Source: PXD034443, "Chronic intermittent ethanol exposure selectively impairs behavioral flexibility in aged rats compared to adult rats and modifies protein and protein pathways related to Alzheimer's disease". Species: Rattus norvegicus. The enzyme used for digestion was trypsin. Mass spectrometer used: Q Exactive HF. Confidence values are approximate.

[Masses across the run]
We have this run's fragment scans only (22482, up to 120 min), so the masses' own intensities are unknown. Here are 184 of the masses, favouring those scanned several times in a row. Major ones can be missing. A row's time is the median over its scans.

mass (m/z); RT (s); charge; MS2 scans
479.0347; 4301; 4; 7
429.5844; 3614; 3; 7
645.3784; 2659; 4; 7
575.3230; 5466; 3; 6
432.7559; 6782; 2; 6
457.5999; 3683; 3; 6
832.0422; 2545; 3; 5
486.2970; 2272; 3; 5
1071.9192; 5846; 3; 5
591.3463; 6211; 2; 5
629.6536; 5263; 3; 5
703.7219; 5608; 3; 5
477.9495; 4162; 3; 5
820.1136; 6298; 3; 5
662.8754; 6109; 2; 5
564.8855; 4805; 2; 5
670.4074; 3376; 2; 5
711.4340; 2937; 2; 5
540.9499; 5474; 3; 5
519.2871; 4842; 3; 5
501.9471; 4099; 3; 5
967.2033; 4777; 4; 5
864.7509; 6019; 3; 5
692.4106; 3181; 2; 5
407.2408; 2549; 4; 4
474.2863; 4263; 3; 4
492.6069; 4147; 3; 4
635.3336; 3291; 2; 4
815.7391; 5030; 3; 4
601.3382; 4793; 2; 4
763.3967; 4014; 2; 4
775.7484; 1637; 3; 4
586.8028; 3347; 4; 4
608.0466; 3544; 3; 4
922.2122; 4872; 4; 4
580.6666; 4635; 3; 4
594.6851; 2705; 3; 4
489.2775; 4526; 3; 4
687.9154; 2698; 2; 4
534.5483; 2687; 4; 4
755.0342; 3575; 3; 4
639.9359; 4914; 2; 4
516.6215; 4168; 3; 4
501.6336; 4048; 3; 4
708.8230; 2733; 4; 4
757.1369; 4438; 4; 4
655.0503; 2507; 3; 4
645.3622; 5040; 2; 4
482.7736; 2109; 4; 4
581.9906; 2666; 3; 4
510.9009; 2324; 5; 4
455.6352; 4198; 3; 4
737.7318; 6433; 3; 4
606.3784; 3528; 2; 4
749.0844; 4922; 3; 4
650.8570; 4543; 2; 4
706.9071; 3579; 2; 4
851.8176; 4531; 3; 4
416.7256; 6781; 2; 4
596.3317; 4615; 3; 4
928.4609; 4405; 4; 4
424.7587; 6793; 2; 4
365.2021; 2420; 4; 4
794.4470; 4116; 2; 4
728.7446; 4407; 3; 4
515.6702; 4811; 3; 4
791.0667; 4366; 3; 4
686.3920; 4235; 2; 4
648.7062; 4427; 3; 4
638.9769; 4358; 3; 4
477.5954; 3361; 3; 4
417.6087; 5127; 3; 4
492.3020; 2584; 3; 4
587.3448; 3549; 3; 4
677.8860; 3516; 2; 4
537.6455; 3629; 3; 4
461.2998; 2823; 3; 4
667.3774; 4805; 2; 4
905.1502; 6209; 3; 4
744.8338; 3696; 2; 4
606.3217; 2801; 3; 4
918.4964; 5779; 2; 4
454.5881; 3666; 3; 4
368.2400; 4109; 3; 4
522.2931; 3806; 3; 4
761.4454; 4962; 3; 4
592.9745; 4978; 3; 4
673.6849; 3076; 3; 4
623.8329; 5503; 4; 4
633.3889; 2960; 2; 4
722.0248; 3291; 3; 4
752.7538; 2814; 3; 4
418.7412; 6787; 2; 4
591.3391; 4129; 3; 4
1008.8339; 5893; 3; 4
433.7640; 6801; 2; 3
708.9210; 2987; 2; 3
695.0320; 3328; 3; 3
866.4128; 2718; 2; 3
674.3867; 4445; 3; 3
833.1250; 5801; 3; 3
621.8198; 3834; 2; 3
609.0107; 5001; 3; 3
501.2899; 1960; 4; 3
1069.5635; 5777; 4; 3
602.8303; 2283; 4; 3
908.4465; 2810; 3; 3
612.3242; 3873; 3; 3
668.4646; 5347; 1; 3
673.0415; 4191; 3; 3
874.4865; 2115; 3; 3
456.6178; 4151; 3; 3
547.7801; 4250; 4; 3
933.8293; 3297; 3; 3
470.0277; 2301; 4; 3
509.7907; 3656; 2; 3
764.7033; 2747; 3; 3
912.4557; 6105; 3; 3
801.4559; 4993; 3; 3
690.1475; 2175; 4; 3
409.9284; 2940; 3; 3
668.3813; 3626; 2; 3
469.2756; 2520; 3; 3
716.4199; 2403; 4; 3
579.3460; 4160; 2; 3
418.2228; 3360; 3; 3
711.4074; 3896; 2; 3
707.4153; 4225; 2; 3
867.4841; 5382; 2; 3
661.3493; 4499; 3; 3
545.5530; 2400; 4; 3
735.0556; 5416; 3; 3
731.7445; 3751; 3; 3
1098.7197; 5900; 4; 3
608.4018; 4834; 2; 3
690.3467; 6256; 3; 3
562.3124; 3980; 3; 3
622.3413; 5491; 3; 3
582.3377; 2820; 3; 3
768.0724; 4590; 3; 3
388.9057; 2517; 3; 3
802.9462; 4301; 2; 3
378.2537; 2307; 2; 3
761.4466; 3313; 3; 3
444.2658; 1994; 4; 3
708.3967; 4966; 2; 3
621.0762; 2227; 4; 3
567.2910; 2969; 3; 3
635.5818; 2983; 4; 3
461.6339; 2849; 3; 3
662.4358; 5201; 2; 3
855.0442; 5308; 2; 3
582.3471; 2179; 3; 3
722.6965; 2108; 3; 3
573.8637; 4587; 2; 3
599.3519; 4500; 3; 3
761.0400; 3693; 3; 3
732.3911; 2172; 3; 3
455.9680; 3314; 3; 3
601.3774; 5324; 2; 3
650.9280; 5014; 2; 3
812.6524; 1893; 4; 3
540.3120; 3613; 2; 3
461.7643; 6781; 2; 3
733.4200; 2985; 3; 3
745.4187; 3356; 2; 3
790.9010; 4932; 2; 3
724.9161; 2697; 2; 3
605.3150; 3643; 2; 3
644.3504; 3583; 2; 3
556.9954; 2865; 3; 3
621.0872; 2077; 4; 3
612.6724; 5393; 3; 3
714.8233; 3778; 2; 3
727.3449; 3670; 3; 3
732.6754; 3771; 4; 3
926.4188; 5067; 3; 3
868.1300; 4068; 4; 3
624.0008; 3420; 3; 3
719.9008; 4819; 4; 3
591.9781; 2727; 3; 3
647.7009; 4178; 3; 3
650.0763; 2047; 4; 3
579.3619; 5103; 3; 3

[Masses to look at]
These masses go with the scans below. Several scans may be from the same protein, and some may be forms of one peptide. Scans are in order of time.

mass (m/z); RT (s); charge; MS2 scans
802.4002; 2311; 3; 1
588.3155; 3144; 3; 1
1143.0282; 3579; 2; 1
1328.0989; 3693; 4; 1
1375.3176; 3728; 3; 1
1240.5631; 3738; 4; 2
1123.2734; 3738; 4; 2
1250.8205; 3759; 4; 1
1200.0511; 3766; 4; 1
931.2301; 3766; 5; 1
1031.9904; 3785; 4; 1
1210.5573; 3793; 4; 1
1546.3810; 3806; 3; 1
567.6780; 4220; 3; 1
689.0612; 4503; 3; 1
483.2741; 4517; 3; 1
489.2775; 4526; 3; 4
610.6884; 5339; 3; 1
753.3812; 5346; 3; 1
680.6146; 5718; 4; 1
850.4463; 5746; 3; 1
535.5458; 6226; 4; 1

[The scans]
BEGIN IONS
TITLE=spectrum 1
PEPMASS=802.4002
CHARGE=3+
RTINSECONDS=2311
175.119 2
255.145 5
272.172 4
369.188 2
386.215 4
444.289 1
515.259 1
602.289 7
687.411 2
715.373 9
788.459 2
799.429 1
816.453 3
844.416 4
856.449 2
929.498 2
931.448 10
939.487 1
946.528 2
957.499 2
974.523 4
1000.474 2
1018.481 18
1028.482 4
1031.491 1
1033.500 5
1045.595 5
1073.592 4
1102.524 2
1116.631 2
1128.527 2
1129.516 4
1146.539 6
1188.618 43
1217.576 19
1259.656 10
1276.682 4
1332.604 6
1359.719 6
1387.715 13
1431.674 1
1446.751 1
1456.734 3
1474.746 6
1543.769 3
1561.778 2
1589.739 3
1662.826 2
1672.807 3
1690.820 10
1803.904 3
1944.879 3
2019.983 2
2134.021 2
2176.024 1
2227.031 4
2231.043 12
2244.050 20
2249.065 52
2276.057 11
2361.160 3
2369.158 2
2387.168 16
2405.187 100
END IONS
Call: (tmtpro)-RPEEGTVDAQSSELSENPR [confident]
Interpreted peaks:
parent 2405.19
b8 1188.62
y11 1217.58
y9 1018.48
b10 1387.72
b9 1259.66
y8 931.45
b13 1690.82
y6 715.37
y5 602.29
y12 1332.60
y10 1146.54
a10 1359.72
b11 1474.75
y2-NH3 255.15
a7 1045.60
y2 272.17
y3 386.22
b6 974.52
b7 1073.59
y10-NH3 1129.52
y7 844.42
b14 1803.90
b13-H2O 1672.81
b11-H2O 1456.73
b4 816.45
b12-H2O 1543.77
y15 1589.74
y18 1944.88
b6-NH3 957.50
b17 2134.02
y3-NH3 369.19
b12 1561.78
a13 1662.83
b16 2019.98
b3 687.41
y10-H2O 1128.53
y1 175.12
b5-NH3 856.45
a6 946.53
a4 788.46
y9-H2O 1000.47
y4 515.26
b4-NH3 799.43
a11 1446.75
y13 1431.67

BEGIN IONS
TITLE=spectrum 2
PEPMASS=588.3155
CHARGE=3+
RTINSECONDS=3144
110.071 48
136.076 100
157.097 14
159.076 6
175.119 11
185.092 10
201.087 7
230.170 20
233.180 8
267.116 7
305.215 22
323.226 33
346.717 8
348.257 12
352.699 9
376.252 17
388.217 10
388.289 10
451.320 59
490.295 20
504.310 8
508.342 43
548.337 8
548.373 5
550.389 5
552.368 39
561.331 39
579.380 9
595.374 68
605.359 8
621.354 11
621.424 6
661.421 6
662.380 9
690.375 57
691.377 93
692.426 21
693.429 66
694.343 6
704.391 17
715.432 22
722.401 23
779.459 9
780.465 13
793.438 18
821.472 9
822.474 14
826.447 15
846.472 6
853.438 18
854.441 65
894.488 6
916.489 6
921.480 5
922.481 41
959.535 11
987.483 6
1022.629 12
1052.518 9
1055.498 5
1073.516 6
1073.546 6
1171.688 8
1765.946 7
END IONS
Call: (tmtpro)-ANAEYMSPSGK(tmtpro) [confident]
Interpreted peaks:
Y immonium 136.08
y3 595.37
y1 451.32
b4 690.38
y2 508.34
b3 561.33
intact tag 305.22
y4 692.43
b2 490.30
b5 853.44
b1 376.25
a1 348.26
a4 662.38
y5 779.46
y4^2+ 346.72
y10^2+ 694.34

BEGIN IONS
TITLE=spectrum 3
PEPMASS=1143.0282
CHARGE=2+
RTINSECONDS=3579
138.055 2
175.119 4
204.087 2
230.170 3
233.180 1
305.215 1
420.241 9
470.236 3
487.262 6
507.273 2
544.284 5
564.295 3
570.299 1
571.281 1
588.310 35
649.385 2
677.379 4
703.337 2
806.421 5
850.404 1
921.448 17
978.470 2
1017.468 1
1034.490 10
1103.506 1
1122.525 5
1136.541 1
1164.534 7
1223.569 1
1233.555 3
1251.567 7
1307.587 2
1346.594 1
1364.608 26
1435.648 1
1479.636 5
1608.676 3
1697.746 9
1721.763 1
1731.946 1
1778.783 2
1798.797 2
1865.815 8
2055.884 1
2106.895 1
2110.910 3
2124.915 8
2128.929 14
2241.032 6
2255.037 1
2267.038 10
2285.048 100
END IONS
Call: (tmtpro)-DSGLEDGGESPSFDTPSQR [confident]
Interpreted peaks:
parent 2285.05
y5 588.31
y13 1364.61
b6 921.45
y9 1034.49
b1 420.24
b14 1697.75
y18 1865.82
b10 1251.57
b9 1164.53
y4 487.26
b5 806.42
y14 1479.64
b4 677.38
y1 175.12
y4-NH3 470.24
y15 1608.68
b10-H2O 1233.56
b3 564.30
b2 507.27
y17 1778.78
a4 649.39
y6 703.34
b7 978.47
b15 1798.80
y12 1307.59
y13-H2O 1346.59
y7 850.40
y5-NH3 571.28
y10-H2O 1103.51
intact tag 305.22
a9 1136.54
a10 1223.57
y16 1721.76
b12 1435.65
y5-H2O 570.30

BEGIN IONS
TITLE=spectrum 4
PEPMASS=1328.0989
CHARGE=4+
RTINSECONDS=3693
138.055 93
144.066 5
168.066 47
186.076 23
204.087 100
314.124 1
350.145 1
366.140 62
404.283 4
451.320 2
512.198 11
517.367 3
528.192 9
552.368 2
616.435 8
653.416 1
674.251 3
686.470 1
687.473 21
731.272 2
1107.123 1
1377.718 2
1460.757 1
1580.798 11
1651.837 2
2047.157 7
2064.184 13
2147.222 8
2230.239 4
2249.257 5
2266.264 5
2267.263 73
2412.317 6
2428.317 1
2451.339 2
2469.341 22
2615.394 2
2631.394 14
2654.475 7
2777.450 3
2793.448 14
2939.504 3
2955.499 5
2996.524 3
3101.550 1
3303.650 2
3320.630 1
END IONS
Call: (tmtpro)-VLVAPPSEEANTTK(tmtpro) plus an N-glycan near 3244 Da; its composition is open, taking the precursor as the M+1 isotope peak [fairly confident]
Interpreted peaks:
HexNAc 204.09
HexNAc fragment 138.06
Y1 2267.26
HexHexNAc 366.14
HexNAc-2H2O 168.07
HexNAc-H2O 186.08
b4 687.47
Y0 2064.18
HexHexNAcFuc 512.20
Hex2HexNAc 528.19
b3 616.44
HexNAc fragment 144.07
b1 404.28
b2 517.37
y10 1377.72
y1 451.32
y2 552.37
y3 653.42

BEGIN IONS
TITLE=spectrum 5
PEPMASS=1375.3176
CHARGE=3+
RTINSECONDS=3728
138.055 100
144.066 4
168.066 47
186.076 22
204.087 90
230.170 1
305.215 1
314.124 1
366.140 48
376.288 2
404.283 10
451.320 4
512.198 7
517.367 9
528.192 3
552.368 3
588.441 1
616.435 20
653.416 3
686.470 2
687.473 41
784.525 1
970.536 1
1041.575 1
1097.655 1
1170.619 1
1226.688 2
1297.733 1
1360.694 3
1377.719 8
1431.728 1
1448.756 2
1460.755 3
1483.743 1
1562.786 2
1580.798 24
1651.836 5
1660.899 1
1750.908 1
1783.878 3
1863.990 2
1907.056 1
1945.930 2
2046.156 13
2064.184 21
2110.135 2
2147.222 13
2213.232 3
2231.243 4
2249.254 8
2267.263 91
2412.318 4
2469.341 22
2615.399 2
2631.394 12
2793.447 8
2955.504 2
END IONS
Call: (tmtpro)-VLVAPPSEEANTTK(tmtpro) carrying about 2060 Da of N-glycan of unsettled composition [fairly confident]
Interpreted peaks:
HexNAc fragment 138.06
Y1 2267.26
HexNAc 204.09
HexHexNAc 366.14
HexNAc-2H2O 168.07
b4 687.47
HexNAc-H2O 186.08
Y0 2064.18
b3 616.44
b1 404.28
b2 517.37
y10 1377.72
HexHexNAcFuc 512.20
HexNAc fragment 144.07
y1 451.32
Hex2HexNAc 528.19
y10-NH3 1360.69
y2 552.37
y3 653.42
b9 1226.69
y11 1448.76
a1 376.29
b10 1297.73
b5 784.53
intact tag 305.22
y11-NH3 1431.73
y13 1660.90
a3 588.44
b8 1097.66

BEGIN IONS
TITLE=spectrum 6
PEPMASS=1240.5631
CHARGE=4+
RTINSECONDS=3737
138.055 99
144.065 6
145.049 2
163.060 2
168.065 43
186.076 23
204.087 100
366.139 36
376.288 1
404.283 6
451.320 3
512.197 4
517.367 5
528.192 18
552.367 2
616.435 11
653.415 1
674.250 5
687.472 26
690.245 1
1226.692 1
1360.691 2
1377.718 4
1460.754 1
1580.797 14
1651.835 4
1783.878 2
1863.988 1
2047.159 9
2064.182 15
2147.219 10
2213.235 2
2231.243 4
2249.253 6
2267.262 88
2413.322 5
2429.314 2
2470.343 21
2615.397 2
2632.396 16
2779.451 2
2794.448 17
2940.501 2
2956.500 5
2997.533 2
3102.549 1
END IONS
Call: (tmtpro)-VLVAPPSEEANTTK(tmtpro) plus an N-glycan near 2895 Da; its composition is open [fairly confident]
Interpreted peaks:
HexNAc 204.09
HexNAc fragment 138.06
Y1 2267.26
HexNAc-2H2O 168.07
HexHexNAc 366.14
b4 687.47
HexNAc-H2O 186.08
Y2 2470.34
Hex2HexNAc 528.19
Y4 2794.45
Y3 2632.40
Y0 2064.18
b3 616.44
HexNAc fragment 144.07
b1 404.28
Y1+Fuc 2413.32
Y5 2956.50
b2 517.37
HexHexNAcFuc 512.20
y10 1377.72
y1 451.32
y2 552.37
y10-NH3 1360.69
y3 653.42
b9 1226.69
a1 376.29

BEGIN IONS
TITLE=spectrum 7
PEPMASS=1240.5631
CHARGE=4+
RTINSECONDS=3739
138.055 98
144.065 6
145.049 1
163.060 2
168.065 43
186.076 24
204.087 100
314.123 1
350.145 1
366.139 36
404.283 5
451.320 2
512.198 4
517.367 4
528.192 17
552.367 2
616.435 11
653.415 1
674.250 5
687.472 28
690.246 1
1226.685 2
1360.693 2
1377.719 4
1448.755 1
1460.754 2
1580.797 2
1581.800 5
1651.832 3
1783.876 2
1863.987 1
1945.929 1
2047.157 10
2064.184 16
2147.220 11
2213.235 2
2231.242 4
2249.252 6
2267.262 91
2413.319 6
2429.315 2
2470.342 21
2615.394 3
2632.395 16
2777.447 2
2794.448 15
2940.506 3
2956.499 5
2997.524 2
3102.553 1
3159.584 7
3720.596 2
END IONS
Call: (tmtpro)-VLVAPPSEEANTTK(tmtpro) carrying about 2895 Da of N-glycan of unsettled composition [fairly confident]
Interpreted peaks:
HexNAc 204.09
HexNAc fragment 138.06
Y1 2267.26
HexNAc-2H2O 168.07
HexHexNAc 366.14
b4 687.47
HexNAc-H2O 186.08
Y2 2470.34
Hex2HexNAc 528.19
Y0 2064.18
Y3 2632.40
Y4 2794.45
b3 616.44
HexNAc fragment 144.07
Y1+Fuc 2413.32
b1 404.28
Y5 2956.50
b2 517.37
HexHexNAcFuc 512.20
y10 1377.72
y1 451.32
y10-NH3 1360.69
y2 552.37
b9 1226.69
y3 653.42
y11 1448.76

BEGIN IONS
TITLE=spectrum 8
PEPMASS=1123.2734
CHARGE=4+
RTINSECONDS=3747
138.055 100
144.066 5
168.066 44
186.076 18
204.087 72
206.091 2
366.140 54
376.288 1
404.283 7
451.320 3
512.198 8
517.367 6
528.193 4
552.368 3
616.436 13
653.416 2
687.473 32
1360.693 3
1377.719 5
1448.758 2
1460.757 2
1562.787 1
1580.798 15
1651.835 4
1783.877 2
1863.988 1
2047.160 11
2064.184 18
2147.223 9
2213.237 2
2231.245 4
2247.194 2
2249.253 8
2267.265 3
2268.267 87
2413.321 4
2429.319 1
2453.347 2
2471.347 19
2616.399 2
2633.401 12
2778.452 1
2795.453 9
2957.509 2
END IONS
Call: (tmtpro)-VLVAPPSEEANTTK(tmtpro) carrying about 2426 Da of N-glycan of unsettled composition [fairly confident]
Interpreted peaks:
HexNAc fragment 138.06
HexNAc 204.09
HexHexNAc 366.14
HexNAc-2H2O 168.07
b4 687.47
HexNAc-H2O 186.08
Y0 2064.18
b3 616.44
HexHexNAcFuc 512.20
b1 404.28
b2 517.37
y10 1377.72
HexNAc fragment 144.07
Y1+Fuc 2413.32
Hex2HexNAc 528.19
Y1 2267.27
y10-NH3 1360.69
y2 552.37
y1 451.32
y3 653.42
y11 1448.76
Y2+Fuc 2616.40
a1 376.29

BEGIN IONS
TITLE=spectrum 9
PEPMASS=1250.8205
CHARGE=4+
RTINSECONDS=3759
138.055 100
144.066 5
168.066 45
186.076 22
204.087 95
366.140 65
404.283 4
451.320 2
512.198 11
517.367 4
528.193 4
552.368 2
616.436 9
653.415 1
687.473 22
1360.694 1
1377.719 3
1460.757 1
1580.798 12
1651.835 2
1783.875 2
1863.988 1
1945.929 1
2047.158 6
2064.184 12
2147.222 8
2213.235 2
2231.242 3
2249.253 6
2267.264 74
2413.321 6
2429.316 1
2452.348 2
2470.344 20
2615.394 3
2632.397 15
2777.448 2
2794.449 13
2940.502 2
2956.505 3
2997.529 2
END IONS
Call: (tmtpro)-VLVAPPSEEANTTK(tmtpro) with an N-glycan of about 2936 Da, composition not settled [fairly confident]
Interpreted peaks:
HexNAc fragment 138.06
HexNAc 204.09
Y1 2267.26
HexHexNAc 366.14
HexNAc-2H2O 168.07
HexNAc-H2O 186.08
b4 687.47
Y2 2470.34
Y3 2632.40
Y4 2794.45
Y0 2064.18
HexHexNAcFuc 512.20
b3 616.44
Y1+Fuc 2413.32
HexNAc fragment 144.07
b2 517.37
b1 404.28
Hex2HexNAc 528.19
Y5 2956.51
y10 1377.72
y1 451.32
y2 552.37
y10-NH3 1360.69
y3 653.42

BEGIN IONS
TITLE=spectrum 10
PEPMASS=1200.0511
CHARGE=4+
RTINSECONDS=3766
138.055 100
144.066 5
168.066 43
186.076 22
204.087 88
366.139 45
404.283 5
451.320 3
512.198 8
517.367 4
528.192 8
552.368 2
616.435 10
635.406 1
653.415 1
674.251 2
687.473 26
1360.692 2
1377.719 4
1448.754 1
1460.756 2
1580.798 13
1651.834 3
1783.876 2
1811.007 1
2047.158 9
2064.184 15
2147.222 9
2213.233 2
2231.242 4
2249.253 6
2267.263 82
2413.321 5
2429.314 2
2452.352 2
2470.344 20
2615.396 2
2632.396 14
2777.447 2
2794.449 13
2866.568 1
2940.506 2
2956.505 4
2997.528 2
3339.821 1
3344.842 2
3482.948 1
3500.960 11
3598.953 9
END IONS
Call: (tmtpro)-VLVAPPSEEANTTK(tmtpro) carrying about 2733 Da of N-glycan of unsettled composition [fairly confident]
Interpreted peaks:
HexNAc fragment 138.06
HexNAc 204.09
Y1 2267.26
HexHexNAc 366.14
HexNAc-2H2O 168.07
b4 687.47
HexNAc-H2O 186.08
Y2 2470.34
Y0 2064.18
Y3 2632.40
Y4 2794.45
b3 616.44
Hex2HexNAc 528.19
HexHexNAcFuc 512.20
Y1+Fuc 2413.32
b1 404.28
HexNAc fragment 144.07
b2 517.37
Y5 2956.51
y10 1377.72
y1 451.32
y2 552.37
y10-NH3 1360.69
y3 653.42
y3-H2O 635.41
y11 1448.75

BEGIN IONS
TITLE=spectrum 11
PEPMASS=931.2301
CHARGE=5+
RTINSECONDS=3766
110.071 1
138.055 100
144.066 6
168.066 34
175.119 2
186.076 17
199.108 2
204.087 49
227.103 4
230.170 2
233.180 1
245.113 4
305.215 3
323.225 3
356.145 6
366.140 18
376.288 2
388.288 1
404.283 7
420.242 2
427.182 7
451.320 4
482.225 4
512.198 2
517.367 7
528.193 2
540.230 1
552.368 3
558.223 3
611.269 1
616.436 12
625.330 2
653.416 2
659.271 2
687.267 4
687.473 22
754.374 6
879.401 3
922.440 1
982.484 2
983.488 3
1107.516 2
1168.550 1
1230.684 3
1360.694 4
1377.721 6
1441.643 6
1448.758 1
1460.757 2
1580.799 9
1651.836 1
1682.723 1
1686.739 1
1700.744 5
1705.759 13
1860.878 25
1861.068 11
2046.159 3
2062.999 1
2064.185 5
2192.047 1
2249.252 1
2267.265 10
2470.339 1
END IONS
Call: (tmtpro)-VLVAPPSEEANTTK(tmtpro), glycosylated (about 2588 Da of glycan, composition uncertain) [fairly confident]
Interpreted peaks:
HexNAc fragment 138.06
HexNAc 204.09
HexNAc-2H2O 168.07
b4 687.47
HexHexNAc 366.14
HexNAc-H2O 186.08
b3 616.44
Y1 2267.27
b1 404.28
b2 517.37
y10 1377.72
HexNAc fragment 144.07
Y0 2064.19
y1 451.32
y10-NH3 1360.69
y2 552.37
intact tag 305.22
a1 376.29
y3 653.42
Hex2HexNAc 528.19
HexHexNAcFuc 512.20
PPSEEA internal 611.27
Y2 2470.34
y11 1448.76
PPSEE internal 540.23

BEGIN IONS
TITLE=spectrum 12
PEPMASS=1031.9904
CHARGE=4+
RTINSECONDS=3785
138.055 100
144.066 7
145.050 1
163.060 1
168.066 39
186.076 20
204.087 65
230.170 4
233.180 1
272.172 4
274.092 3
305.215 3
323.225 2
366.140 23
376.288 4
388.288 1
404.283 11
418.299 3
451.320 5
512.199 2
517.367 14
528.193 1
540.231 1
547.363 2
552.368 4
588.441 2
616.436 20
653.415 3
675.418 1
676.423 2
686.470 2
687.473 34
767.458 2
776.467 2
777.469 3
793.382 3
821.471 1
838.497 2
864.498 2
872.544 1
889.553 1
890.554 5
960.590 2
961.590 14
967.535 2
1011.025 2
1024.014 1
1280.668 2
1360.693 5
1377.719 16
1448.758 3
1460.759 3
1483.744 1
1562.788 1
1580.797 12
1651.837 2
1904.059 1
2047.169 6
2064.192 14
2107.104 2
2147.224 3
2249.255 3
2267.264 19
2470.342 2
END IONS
Call: (tmtpro)-VLVAPPSEEANTTK(tmtpro) plus an N-glycan near 2061 Da; its composition is open [fairly confident]
Interpreted peaks:
HexNAc fragment 138.06
HexNAc 204.09
HexNAc-2H2O 168.07
b4 687.47
HexHexNAc 366.14
HexNAc-H2O 186.08
b3 616.44
Y1 2267.26
y10 1377.72
Y0 2064.19
b2 517.37
b1 404.28
HexNAc fragment 144.07
y10-NH3 1360.69
y1 451.32
y2 552.37
a1 376.29
intact tag 305.22
y3 653.42
y11 1448.76
Y2 2470.34
y5 838.50
y9 1280.67
y4 767.46
a3 588.44
HexHexNAcFuc 512.20
y6 967.54
Hex2HexNAc 528.19
PPSEE internal 540.23
y5-NH3 821.47

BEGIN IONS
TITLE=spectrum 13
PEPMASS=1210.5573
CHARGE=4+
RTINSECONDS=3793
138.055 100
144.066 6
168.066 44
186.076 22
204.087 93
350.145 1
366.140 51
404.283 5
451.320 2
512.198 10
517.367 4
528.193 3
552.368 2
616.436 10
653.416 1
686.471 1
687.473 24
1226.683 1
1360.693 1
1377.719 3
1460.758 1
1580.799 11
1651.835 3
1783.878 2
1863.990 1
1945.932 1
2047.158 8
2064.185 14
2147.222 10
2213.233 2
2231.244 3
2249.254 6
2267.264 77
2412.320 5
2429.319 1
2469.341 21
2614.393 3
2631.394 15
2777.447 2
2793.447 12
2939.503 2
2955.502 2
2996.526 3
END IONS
Call: (tmtpro)-VLVAPPSEEANTTK(tmtpro) plus an N-glycan near 2774 Da; its composition is open, taking the precursor as the M+1 isotope peak [fairly confident]
Interpreted peaks:
HexNAc fragment 138.06
HexNAc 204.09
Y1 2267.26
HexHexNAc 366.14
HexNAc-2H2O 168.07
b4 687.47
HexNAc-H2O 186.08
Y0 2064.19
HexHexNAcFuc 512.20
b3 616.44
HexNAc fragment 144.07
b1 404.28
b2 517.37
Hex2HexNAc 528.19
y10 1377.72
y1 451.32
y2 552.37
y10-NH3 1360.69
y3 653.42

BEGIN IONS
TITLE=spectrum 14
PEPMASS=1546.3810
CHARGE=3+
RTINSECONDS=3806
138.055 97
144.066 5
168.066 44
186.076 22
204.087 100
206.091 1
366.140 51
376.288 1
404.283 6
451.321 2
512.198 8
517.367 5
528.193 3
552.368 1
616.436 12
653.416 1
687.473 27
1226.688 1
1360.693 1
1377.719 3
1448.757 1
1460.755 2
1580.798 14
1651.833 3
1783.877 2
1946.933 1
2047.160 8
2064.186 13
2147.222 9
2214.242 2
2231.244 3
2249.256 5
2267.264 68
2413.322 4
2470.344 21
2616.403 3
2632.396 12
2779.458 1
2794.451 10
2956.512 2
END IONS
Call: (tmtpro)-VLVAPPSEEANTTK(tmtpro) plus an N-glycan near 2571 Da; its composition is open, taking the precursor as the M+2 isotope peak [fairly confident]
Interpreted peaks:
HexNAc 204.09
HexNAc fragment 138.06
Y1 2267.26
HexHexNAc 366.14
HexNAc-2H2O 168.07
b4 687.47
HexNAc-H2O 186.08
Y2 2470.34
Y0 2064.19
b3 616.44
Y3 2632.40
Y4 2794.45
HexHexNAcFuc 512.20
b1 404.28
b2 517.37
HexNAc fragment 144.07
Y1+Fuc 2413.32
y10 1377.72
Hex2HexNAc 528.19
Y2+Fuc 2616.40
y1 451.32
Y5 2956.51
y3 653.42
y2 552.37
y10-NH3 1360.69
b9 1226.69
y11 1448.76
a1 376.29

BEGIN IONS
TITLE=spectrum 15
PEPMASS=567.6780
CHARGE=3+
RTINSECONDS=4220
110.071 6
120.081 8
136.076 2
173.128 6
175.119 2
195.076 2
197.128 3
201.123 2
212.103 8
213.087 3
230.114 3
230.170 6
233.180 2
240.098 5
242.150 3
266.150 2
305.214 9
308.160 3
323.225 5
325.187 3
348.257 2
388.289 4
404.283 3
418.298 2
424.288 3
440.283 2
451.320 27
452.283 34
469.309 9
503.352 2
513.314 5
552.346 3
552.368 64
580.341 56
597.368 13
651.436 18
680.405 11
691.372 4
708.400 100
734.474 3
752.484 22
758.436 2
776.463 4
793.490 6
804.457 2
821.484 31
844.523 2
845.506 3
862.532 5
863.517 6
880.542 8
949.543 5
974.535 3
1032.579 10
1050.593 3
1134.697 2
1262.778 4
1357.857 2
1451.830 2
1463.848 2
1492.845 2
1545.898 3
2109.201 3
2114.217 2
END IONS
Call: (tmtpro)-FQQIQTVTK(tmtpro) [confident]
Interpreted peaks:
b3 708.40
y2 552.37
b2 580.34
b1 452.28
b4 821.48
y1 451.32
y4 752.48
y3 651.44
a3 680.41
b6-H2O 1032.58
intact tag 305.21
F immonium 120.08
QT-H2O internal 212.10
y5 880.54
TV-CO internal 173.13
a4 793.49
y5-NH3 863.52
b5 949.54
y5-H2O 862.53
b3-NH3 691.37
a1 424.29
b6 1050.59
QT internal 230.11
QI internal 242.15
y4-H2O 734.47
a2 552.35
b4-NH3 804.46
TV internal 201.12

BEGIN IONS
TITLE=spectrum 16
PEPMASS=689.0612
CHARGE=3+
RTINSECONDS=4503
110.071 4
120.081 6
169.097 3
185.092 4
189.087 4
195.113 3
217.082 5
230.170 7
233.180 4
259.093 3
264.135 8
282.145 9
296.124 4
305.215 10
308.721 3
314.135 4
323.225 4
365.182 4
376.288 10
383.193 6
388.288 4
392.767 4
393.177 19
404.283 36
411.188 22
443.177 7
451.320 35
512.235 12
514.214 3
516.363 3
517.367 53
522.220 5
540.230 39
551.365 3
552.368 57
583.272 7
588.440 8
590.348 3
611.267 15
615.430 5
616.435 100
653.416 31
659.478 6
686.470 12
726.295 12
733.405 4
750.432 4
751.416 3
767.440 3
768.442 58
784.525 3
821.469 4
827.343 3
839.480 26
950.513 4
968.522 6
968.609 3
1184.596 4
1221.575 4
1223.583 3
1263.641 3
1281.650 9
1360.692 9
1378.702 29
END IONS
Call: (tmtpro)-VLVAPPSEEAN(deam)TTK(tmtpro) [confident]
Interpreted peaks:
b3 616.44
y4 768.44
y2 552.37
b2 517.37
PPSEE internal 540.23
b1 404.28
y1 451.32
y3 653.42
y10 1378.70
y5 839.48
PPSE internal 411.19
PPSEEA internal 611.27
a1 376.29
intact tag 305.22
y10-H2O 1360.69
y9 1281.65
PPS internal 282.15
a3 588.44
PPS-H2O internal 264.14
PSEE internal 443.18
y6 968.52
SE internal 217.08
y5-H2O 821.47
SE-CO internal 189.09
y4-H2O 750.43
PS internal 185.09
y8 1184.60
y6-H2O 950.51
PSE internal 314.14
PSE-H2O internal 296.12
PP internal 195.11
EE internal 259.09
y9-H2O 1263.64
PSEEA internal 514.21
b7 968.61
y4-NH3 751.42
b5 784.53
AP internal 169.10

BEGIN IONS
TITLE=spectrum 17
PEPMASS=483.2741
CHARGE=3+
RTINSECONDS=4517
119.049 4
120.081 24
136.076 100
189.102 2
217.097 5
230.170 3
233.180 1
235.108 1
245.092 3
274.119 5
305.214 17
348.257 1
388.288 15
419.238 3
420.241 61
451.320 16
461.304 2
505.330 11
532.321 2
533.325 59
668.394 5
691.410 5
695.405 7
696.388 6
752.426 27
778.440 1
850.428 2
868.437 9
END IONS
Call: (tmtpro)-DLYGD(-h2o)FK(tmtpro) [leaning]
Interpreted peaks:
Y immonium 136.08
b1 420.24
b2 533.33
y4 752.43
F immonium 120.08
intact tag 305.21
y1 451.32
a2 505.33
y3 695.41
b3 696.39
D(-h2o)F-CO internal 217.10
a3 668.39
D(-h2o)F internal 245.09
b5 850.43

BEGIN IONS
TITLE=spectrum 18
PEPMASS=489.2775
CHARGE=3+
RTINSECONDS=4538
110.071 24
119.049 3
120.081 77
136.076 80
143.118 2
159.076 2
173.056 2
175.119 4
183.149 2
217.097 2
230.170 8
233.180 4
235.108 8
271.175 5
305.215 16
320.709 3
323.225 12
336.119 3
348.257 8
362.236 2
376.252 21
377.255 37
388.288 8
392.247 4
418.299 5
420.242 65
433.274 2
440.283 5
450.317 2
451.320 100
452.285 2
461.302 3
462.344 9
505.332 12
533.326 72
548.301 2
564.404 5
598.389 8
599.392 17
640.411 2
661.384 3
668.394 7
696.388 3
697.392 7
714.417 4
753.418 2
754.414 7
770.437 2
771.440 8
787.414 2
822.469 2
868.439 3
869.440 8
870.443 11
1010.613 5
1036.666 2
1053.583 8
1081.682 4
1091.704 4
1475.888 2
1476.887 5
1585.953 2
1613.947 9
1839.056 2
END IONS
Call: (tmtpro)-DLYGDFK(tmtpro) [confident]
Interpreted peaks:
y1 451.32
Y immonium 136.08
F immonium 120.08
b2 533.33
b1 420.24
intact tag 305.22
a2 505.33
y2 598.39
a3 668.39
a1 392.25
b5 868.44
b3 696.39
YGD internal 336.12
y4 770.44
GD internal 173.06
b4 753.42

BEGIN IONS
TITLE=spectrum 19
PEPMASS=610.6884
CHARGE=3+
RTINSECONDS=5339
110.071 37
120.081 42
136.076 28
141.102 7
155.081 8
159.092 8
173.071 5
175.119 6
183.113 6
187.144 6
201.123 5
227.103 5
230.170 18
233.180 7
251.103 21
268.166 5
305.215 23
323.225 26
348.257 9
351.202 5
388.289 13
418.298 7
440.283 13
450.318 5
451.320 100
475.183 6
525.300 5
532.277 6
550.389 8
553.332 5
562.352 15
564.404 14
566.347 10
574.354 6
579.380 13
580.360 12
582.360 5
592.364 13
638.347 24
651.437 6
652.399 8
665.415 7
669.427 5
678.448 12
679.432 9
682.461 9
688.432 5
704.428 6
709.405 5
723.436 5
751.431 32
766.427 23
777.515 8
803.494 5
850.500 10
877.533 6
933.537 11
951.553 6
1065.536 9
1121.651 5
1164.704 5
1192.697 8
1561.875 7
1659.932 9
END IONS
Call: (tmtpro)-Q(deam)FGIVTIGEEK(tmtpro) [confident]
Interpreted peaks:
y1 451.32
F immonium 120.08
b4 751.43
b3 638.35
y4 766.43
intact tag 305.22
y2-H2O 562.35
y2 580.36
b6-H2O 933.54
b5 850.50
b6 951.55
y3 709.41
a4 723.44
a2 553.33
b8 1121.65

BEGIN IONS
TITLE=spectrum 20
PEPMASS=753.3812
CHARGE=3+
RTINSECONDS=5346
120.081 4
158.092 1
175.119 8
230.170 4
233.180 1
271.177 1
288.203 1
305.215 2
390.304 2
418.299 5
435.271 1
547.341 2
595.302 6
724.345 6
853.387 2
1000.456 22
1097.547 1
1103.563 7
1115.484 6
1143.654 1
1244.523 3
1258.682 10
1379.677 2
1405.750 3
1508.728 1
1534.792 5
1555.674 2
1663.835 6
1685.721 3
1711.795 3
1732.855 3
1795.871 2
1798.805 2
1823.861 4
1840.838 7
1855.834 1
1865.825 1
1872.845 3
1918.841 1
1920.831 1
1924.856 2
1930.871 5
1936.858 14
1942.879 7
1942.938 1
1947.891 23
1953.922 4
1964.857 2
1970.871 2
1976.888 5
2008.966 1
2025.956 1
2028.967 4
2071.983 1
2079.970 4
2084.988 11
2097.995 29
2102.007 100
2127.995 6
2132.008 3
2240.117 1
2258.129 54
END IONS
Call: not identified

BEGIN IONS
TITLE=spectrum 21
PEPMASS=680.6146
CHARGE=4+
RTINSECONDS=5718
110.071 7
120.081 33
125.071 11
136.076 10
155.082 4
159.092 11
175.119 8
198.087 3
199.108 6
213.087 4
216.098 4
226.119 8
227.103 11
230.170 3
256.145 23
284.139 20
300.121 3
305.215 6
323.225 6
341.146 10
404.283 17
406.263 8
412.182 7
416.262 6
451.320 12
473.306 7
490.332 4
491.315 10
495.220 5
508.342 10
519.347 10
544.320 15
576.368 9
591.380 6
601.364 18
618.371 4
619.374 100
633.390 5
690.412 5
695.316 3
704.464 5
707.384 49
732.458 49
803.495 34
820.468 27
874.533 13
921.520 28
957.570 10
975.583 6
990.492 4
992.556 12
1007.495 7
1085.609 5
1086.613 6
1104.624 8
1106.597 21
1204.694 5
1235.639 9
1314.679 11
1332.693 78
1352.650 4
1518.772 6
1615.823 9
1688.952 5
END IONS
Call: (tmtpro)-VSQIAATEPWPENATLYQQLR [confident]
Interpreted peaks:
b3 619.37
y11 1332.69
b4 732.46
y5 707.38
b5 803.50
y7 921.52
y6 820.47
PW-CO internal 256.15
y9 1106.60
PW internal 284.14
b3-H2O 601.36
b1 404.28
y4 544.32
b6 874.53
y8 992.56
W immonium 159.09
EP internal 227.10
y11-H2O 1314.68
PEN internal 341.15
Y immonium 136.08
b7-H2O 957.57
b2 491.32
y10 1235.64
y13 1615.82
b8 1104.62
y1 175.12
b2-H2O 473.31
PENA internal 412.18
a3 591.38
y3 416.26
y12 1518.77
b7 975.58
EP-CO internal 199.11
b8-H2O 1086.61
intact tag 305.22
a4 704.46
SQ internal 216.10
PWPENA internal 695.32
SQ-H2O internal 198.09

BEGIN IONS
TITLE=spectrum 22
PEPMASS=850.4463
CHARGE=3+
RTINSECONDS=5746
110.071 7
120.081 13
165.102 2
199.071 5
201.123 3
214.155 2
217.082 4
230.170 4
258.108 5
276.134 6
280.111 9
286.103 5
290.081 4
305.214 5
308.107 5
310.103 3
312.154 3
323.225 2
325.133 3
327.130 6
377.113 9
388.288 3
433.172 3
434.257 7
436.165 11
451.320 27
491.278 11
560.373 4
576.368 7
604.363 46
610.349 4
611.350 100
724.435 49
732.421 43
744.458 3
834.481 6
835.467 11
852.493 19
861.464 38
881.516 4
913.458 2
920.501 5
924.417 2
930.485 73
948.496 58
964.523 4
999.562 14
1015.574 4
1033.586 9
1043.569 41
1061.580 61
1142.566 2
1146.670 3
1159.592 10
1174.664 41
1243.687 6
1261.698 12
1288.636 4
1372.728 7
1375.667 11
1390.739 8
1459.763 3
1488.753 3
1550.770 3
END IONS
Call: (tmtpro)-EGIQESLISEC(cam)FQIC(cam)K(tmtpro) [confident]
Interpreted peaks:
y2 611.35
b6-H2O 930.49
b7 1061.58
b6 948.50
y3 724.44
b3 604.36
b4 732.42
b8 1174.66
b7-H2O 1043.57
b5 861.46
y1 451.32
y4 852.49
y5 999.56
F immonium 120.08
b9 1261.70
y8 1375.67
b2 491.28
y4-NH3 835.47
C(cam)FQ internal 436.17
y6 1159.59
SEC(cam) internal 377.11
a7 1033.59
C(cam)F-CO internal 280.11
b10 1390.74
a3 576.37
b10-H2O 1372.73
b1 434.26
FQ internal 276.13
y4-H2O 834.48
b9-H2O 1243.69
a6 920.50
C(cam)F internal 308.11
QE internal 258.11
intact tag 305.21
ES-H2O internal 199.07
y7 1288.64
ES internal 217.08
EC(cam) internal 290.08
a8 1146.67
SL internal 201.12
b11 1550.77
y9 1488.75
y6-NH3 1142.57

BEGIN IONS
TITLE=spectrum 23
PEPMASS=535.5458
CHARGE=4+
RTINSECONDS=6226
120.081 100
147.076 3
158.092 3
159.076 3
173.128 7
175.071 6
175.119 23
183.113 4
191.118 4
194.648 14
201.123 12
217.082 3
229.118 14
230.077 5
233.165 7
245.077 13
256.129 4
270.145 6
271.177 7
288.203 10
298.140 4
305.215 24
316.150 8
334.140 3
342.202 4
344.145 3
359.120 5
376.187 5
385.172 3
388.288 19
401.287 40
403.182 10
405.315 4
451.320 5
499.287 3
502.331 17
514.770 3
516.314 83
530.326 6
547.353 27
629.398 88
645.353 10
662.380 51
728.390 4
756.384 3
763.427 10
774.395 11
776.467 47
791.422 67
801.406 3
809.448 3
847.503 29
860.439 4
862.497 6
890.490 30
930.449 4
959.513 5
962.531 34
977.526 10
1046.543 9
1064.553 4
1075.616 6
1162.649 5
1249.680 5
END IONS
Call: K(tmtpro)NDEVSSLDAFLDLIR [leaning]; alternatively (tmtpro)-KNDEVSSLDAFLDLIR [doubtful]
The site of the modification is ambiguous.
Interpreted peaks under the best match:
F immonium 120.08
y5 629.40
y4 516.31
b4 791.42
b3 662.38
y6 776.47
y3 401.29
y8 962.53
b5 890.49
y7 847.50
b2 547.35
intact tag 305.22
y1 175.12
EV internal 229.12
DE internal 245.08
SL internal 201.12
b4-NH3 774.40
b3-NH3 645.35
a4 763.43
EVSS internal 403.18
y2 288.20
b6 977.53
b7-H2O 1046.54
EVS internal 316.15
y2-NH3 271.18
SL-CO internal 173.13
a5 862.50
SS internal 175.07
b2-NH3 530.33
y9 1075.62
y11 1249.68
NDE internal 359.12
ND internal 230.08
FLD internal 376.19
b6-H2O 959.51
y10 1162.65
a1 405.32
LDL internal 342.20
SL-H2O internal 183.11
EVS-H2O internal 298.14
b7 1064.55
SS-CO internal 147.08
DE-CO internal 217.08
y4-NH3 499.29
DEV internal 344.15
y1-NH3 158.09
DAF internal 334.14

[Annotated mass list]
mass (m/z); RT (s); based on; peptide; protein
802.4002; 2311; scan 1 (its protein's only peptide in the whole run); (tmtpro)-RPEEGTVDAQSSELSENPR; Itpkb (rests on one peptide)
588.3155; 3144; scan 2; (tmtpro)-ANAEYMSPSGK(tmtpro); Mtx2
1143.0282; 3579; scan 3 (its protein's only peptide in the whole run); (tmtpro)-DSGLEDGGESPSFDTPSQR; Slc4a10 (rests on one peptide)
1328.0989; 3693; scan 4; (tmtpro)-VLVAPPSEEANTTK(tmtpro) with an N-glycan of about 3244 Da, composition not settled, taking the precursor as the M+1 isotope peak; Slc1a2
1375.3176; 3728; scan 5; (tmtpro)-VLVAPPSEEANTTK(tmtpro), glycosylated (about 2060 Da of glycan, composition uncertain); Slc1a2
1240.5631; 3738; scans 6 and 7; (tmtpro)-VLVAPPSEEANTTK(tmtpro) carrying about 2895 Da of N-glycan of unsettled composition; Slc1a2
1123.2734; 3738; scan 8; (tmtpro)-VLVAPPSEEANTTK(tmtpro), glycosylated (about 2426 Da of glycan, composition uncertain); Slc1a2
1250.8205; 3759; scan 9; (tmtpro)-VLVAPPSEEANTTK(tmtpro), glycosylated (about 2936 Da of glycan, composition uncertain); Slc1a2
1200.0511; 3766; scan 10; (tmtpro)-VLVAPPSEEANTTK(tmtpro) carrying about 2733 Da of N-glycan of unsettled composition; Slc1a2
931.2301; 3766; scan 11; (tmtpro)-VLVAPPSEEANTTK(tmtpro) carrying about 2588 Da of N-glycan of unsettled composition; Slc1a2
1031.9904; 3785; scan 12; (tmtpro)-VLVAPPSEEANTTK(tmtpro) plus an N-glycan near 2061 Da; its composition is open; Slc1a2
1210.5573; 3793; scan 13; (tmtpro)-VLVAPPSEEANTTK(tmtpro), glycosylated (about 2774 Da of glycan, composition uncertain), taking the precursor as the M+1 isotope peak; Slc1a2
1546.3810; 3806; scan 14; (tmtpro)-VLVAPPSEEANTTK(tmtpro), glycosylated (about 2571 Da of glycan, composition uncertain), taking the precursor as the M+2 isotope peak; Slc1a2
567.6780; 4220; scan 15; (tmtpro)-FQQIQTVTK(tmtpro); Slc1a2
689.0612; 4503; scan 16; (tmtpro)-VLVAPPSEEAN(deam)TTK(tmtpro); Slc1a2
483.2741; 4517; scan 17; (tmtpro)-DLYGD(-h2o)FK(tmtpro) (uncertain); Gpm6a, if the peptide is right
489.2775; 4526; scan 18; (tmtpro)-DLYGDFK(tmtpro); Gpm6a
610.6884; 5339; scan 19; (tmtpro)-Q(deam)FGIVTIGEEK(tmtpro); Gpm6a
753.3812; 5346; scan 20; unknown; -
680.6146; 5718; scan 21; (tmtpro)-VSQIAATEPWPENATLYQQLR; Mtx2
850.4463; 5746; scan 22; (tmtpro)-EGIQESLISEC(cam)FQIC(cam)K(tmtpro); Stxbp5l
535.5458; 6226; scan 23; K(tmtpro)NDEVSSLDAFLDLIR (site uncertain); Slc1a2

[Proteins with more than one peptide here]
- Scans 2 and 21: 2 peptides of Metaxin 2 (Mtx2, A0A8I5ZX94). These scans cover residues 9-29 and 61-71 of its 312 residues.
- Scans 4, 5, 6, 7, 8, 9, 10, 11, 12, 13, 14, 15, 16 and 23: 3 peptides of Excitatory amino acid transporter 2 (Slc1a2, P31596). These scans cover residues 158-173, 185-193 and 195-208 of its 573 residues.
- Scans 18 and 19: 2 peptides of Neuronal membrane glycoprotein M6-a (Gpm6a, Q812E9). These scans cover residues 112-118 and 179-189 of its 278 residues. Scan 17 may belong here too.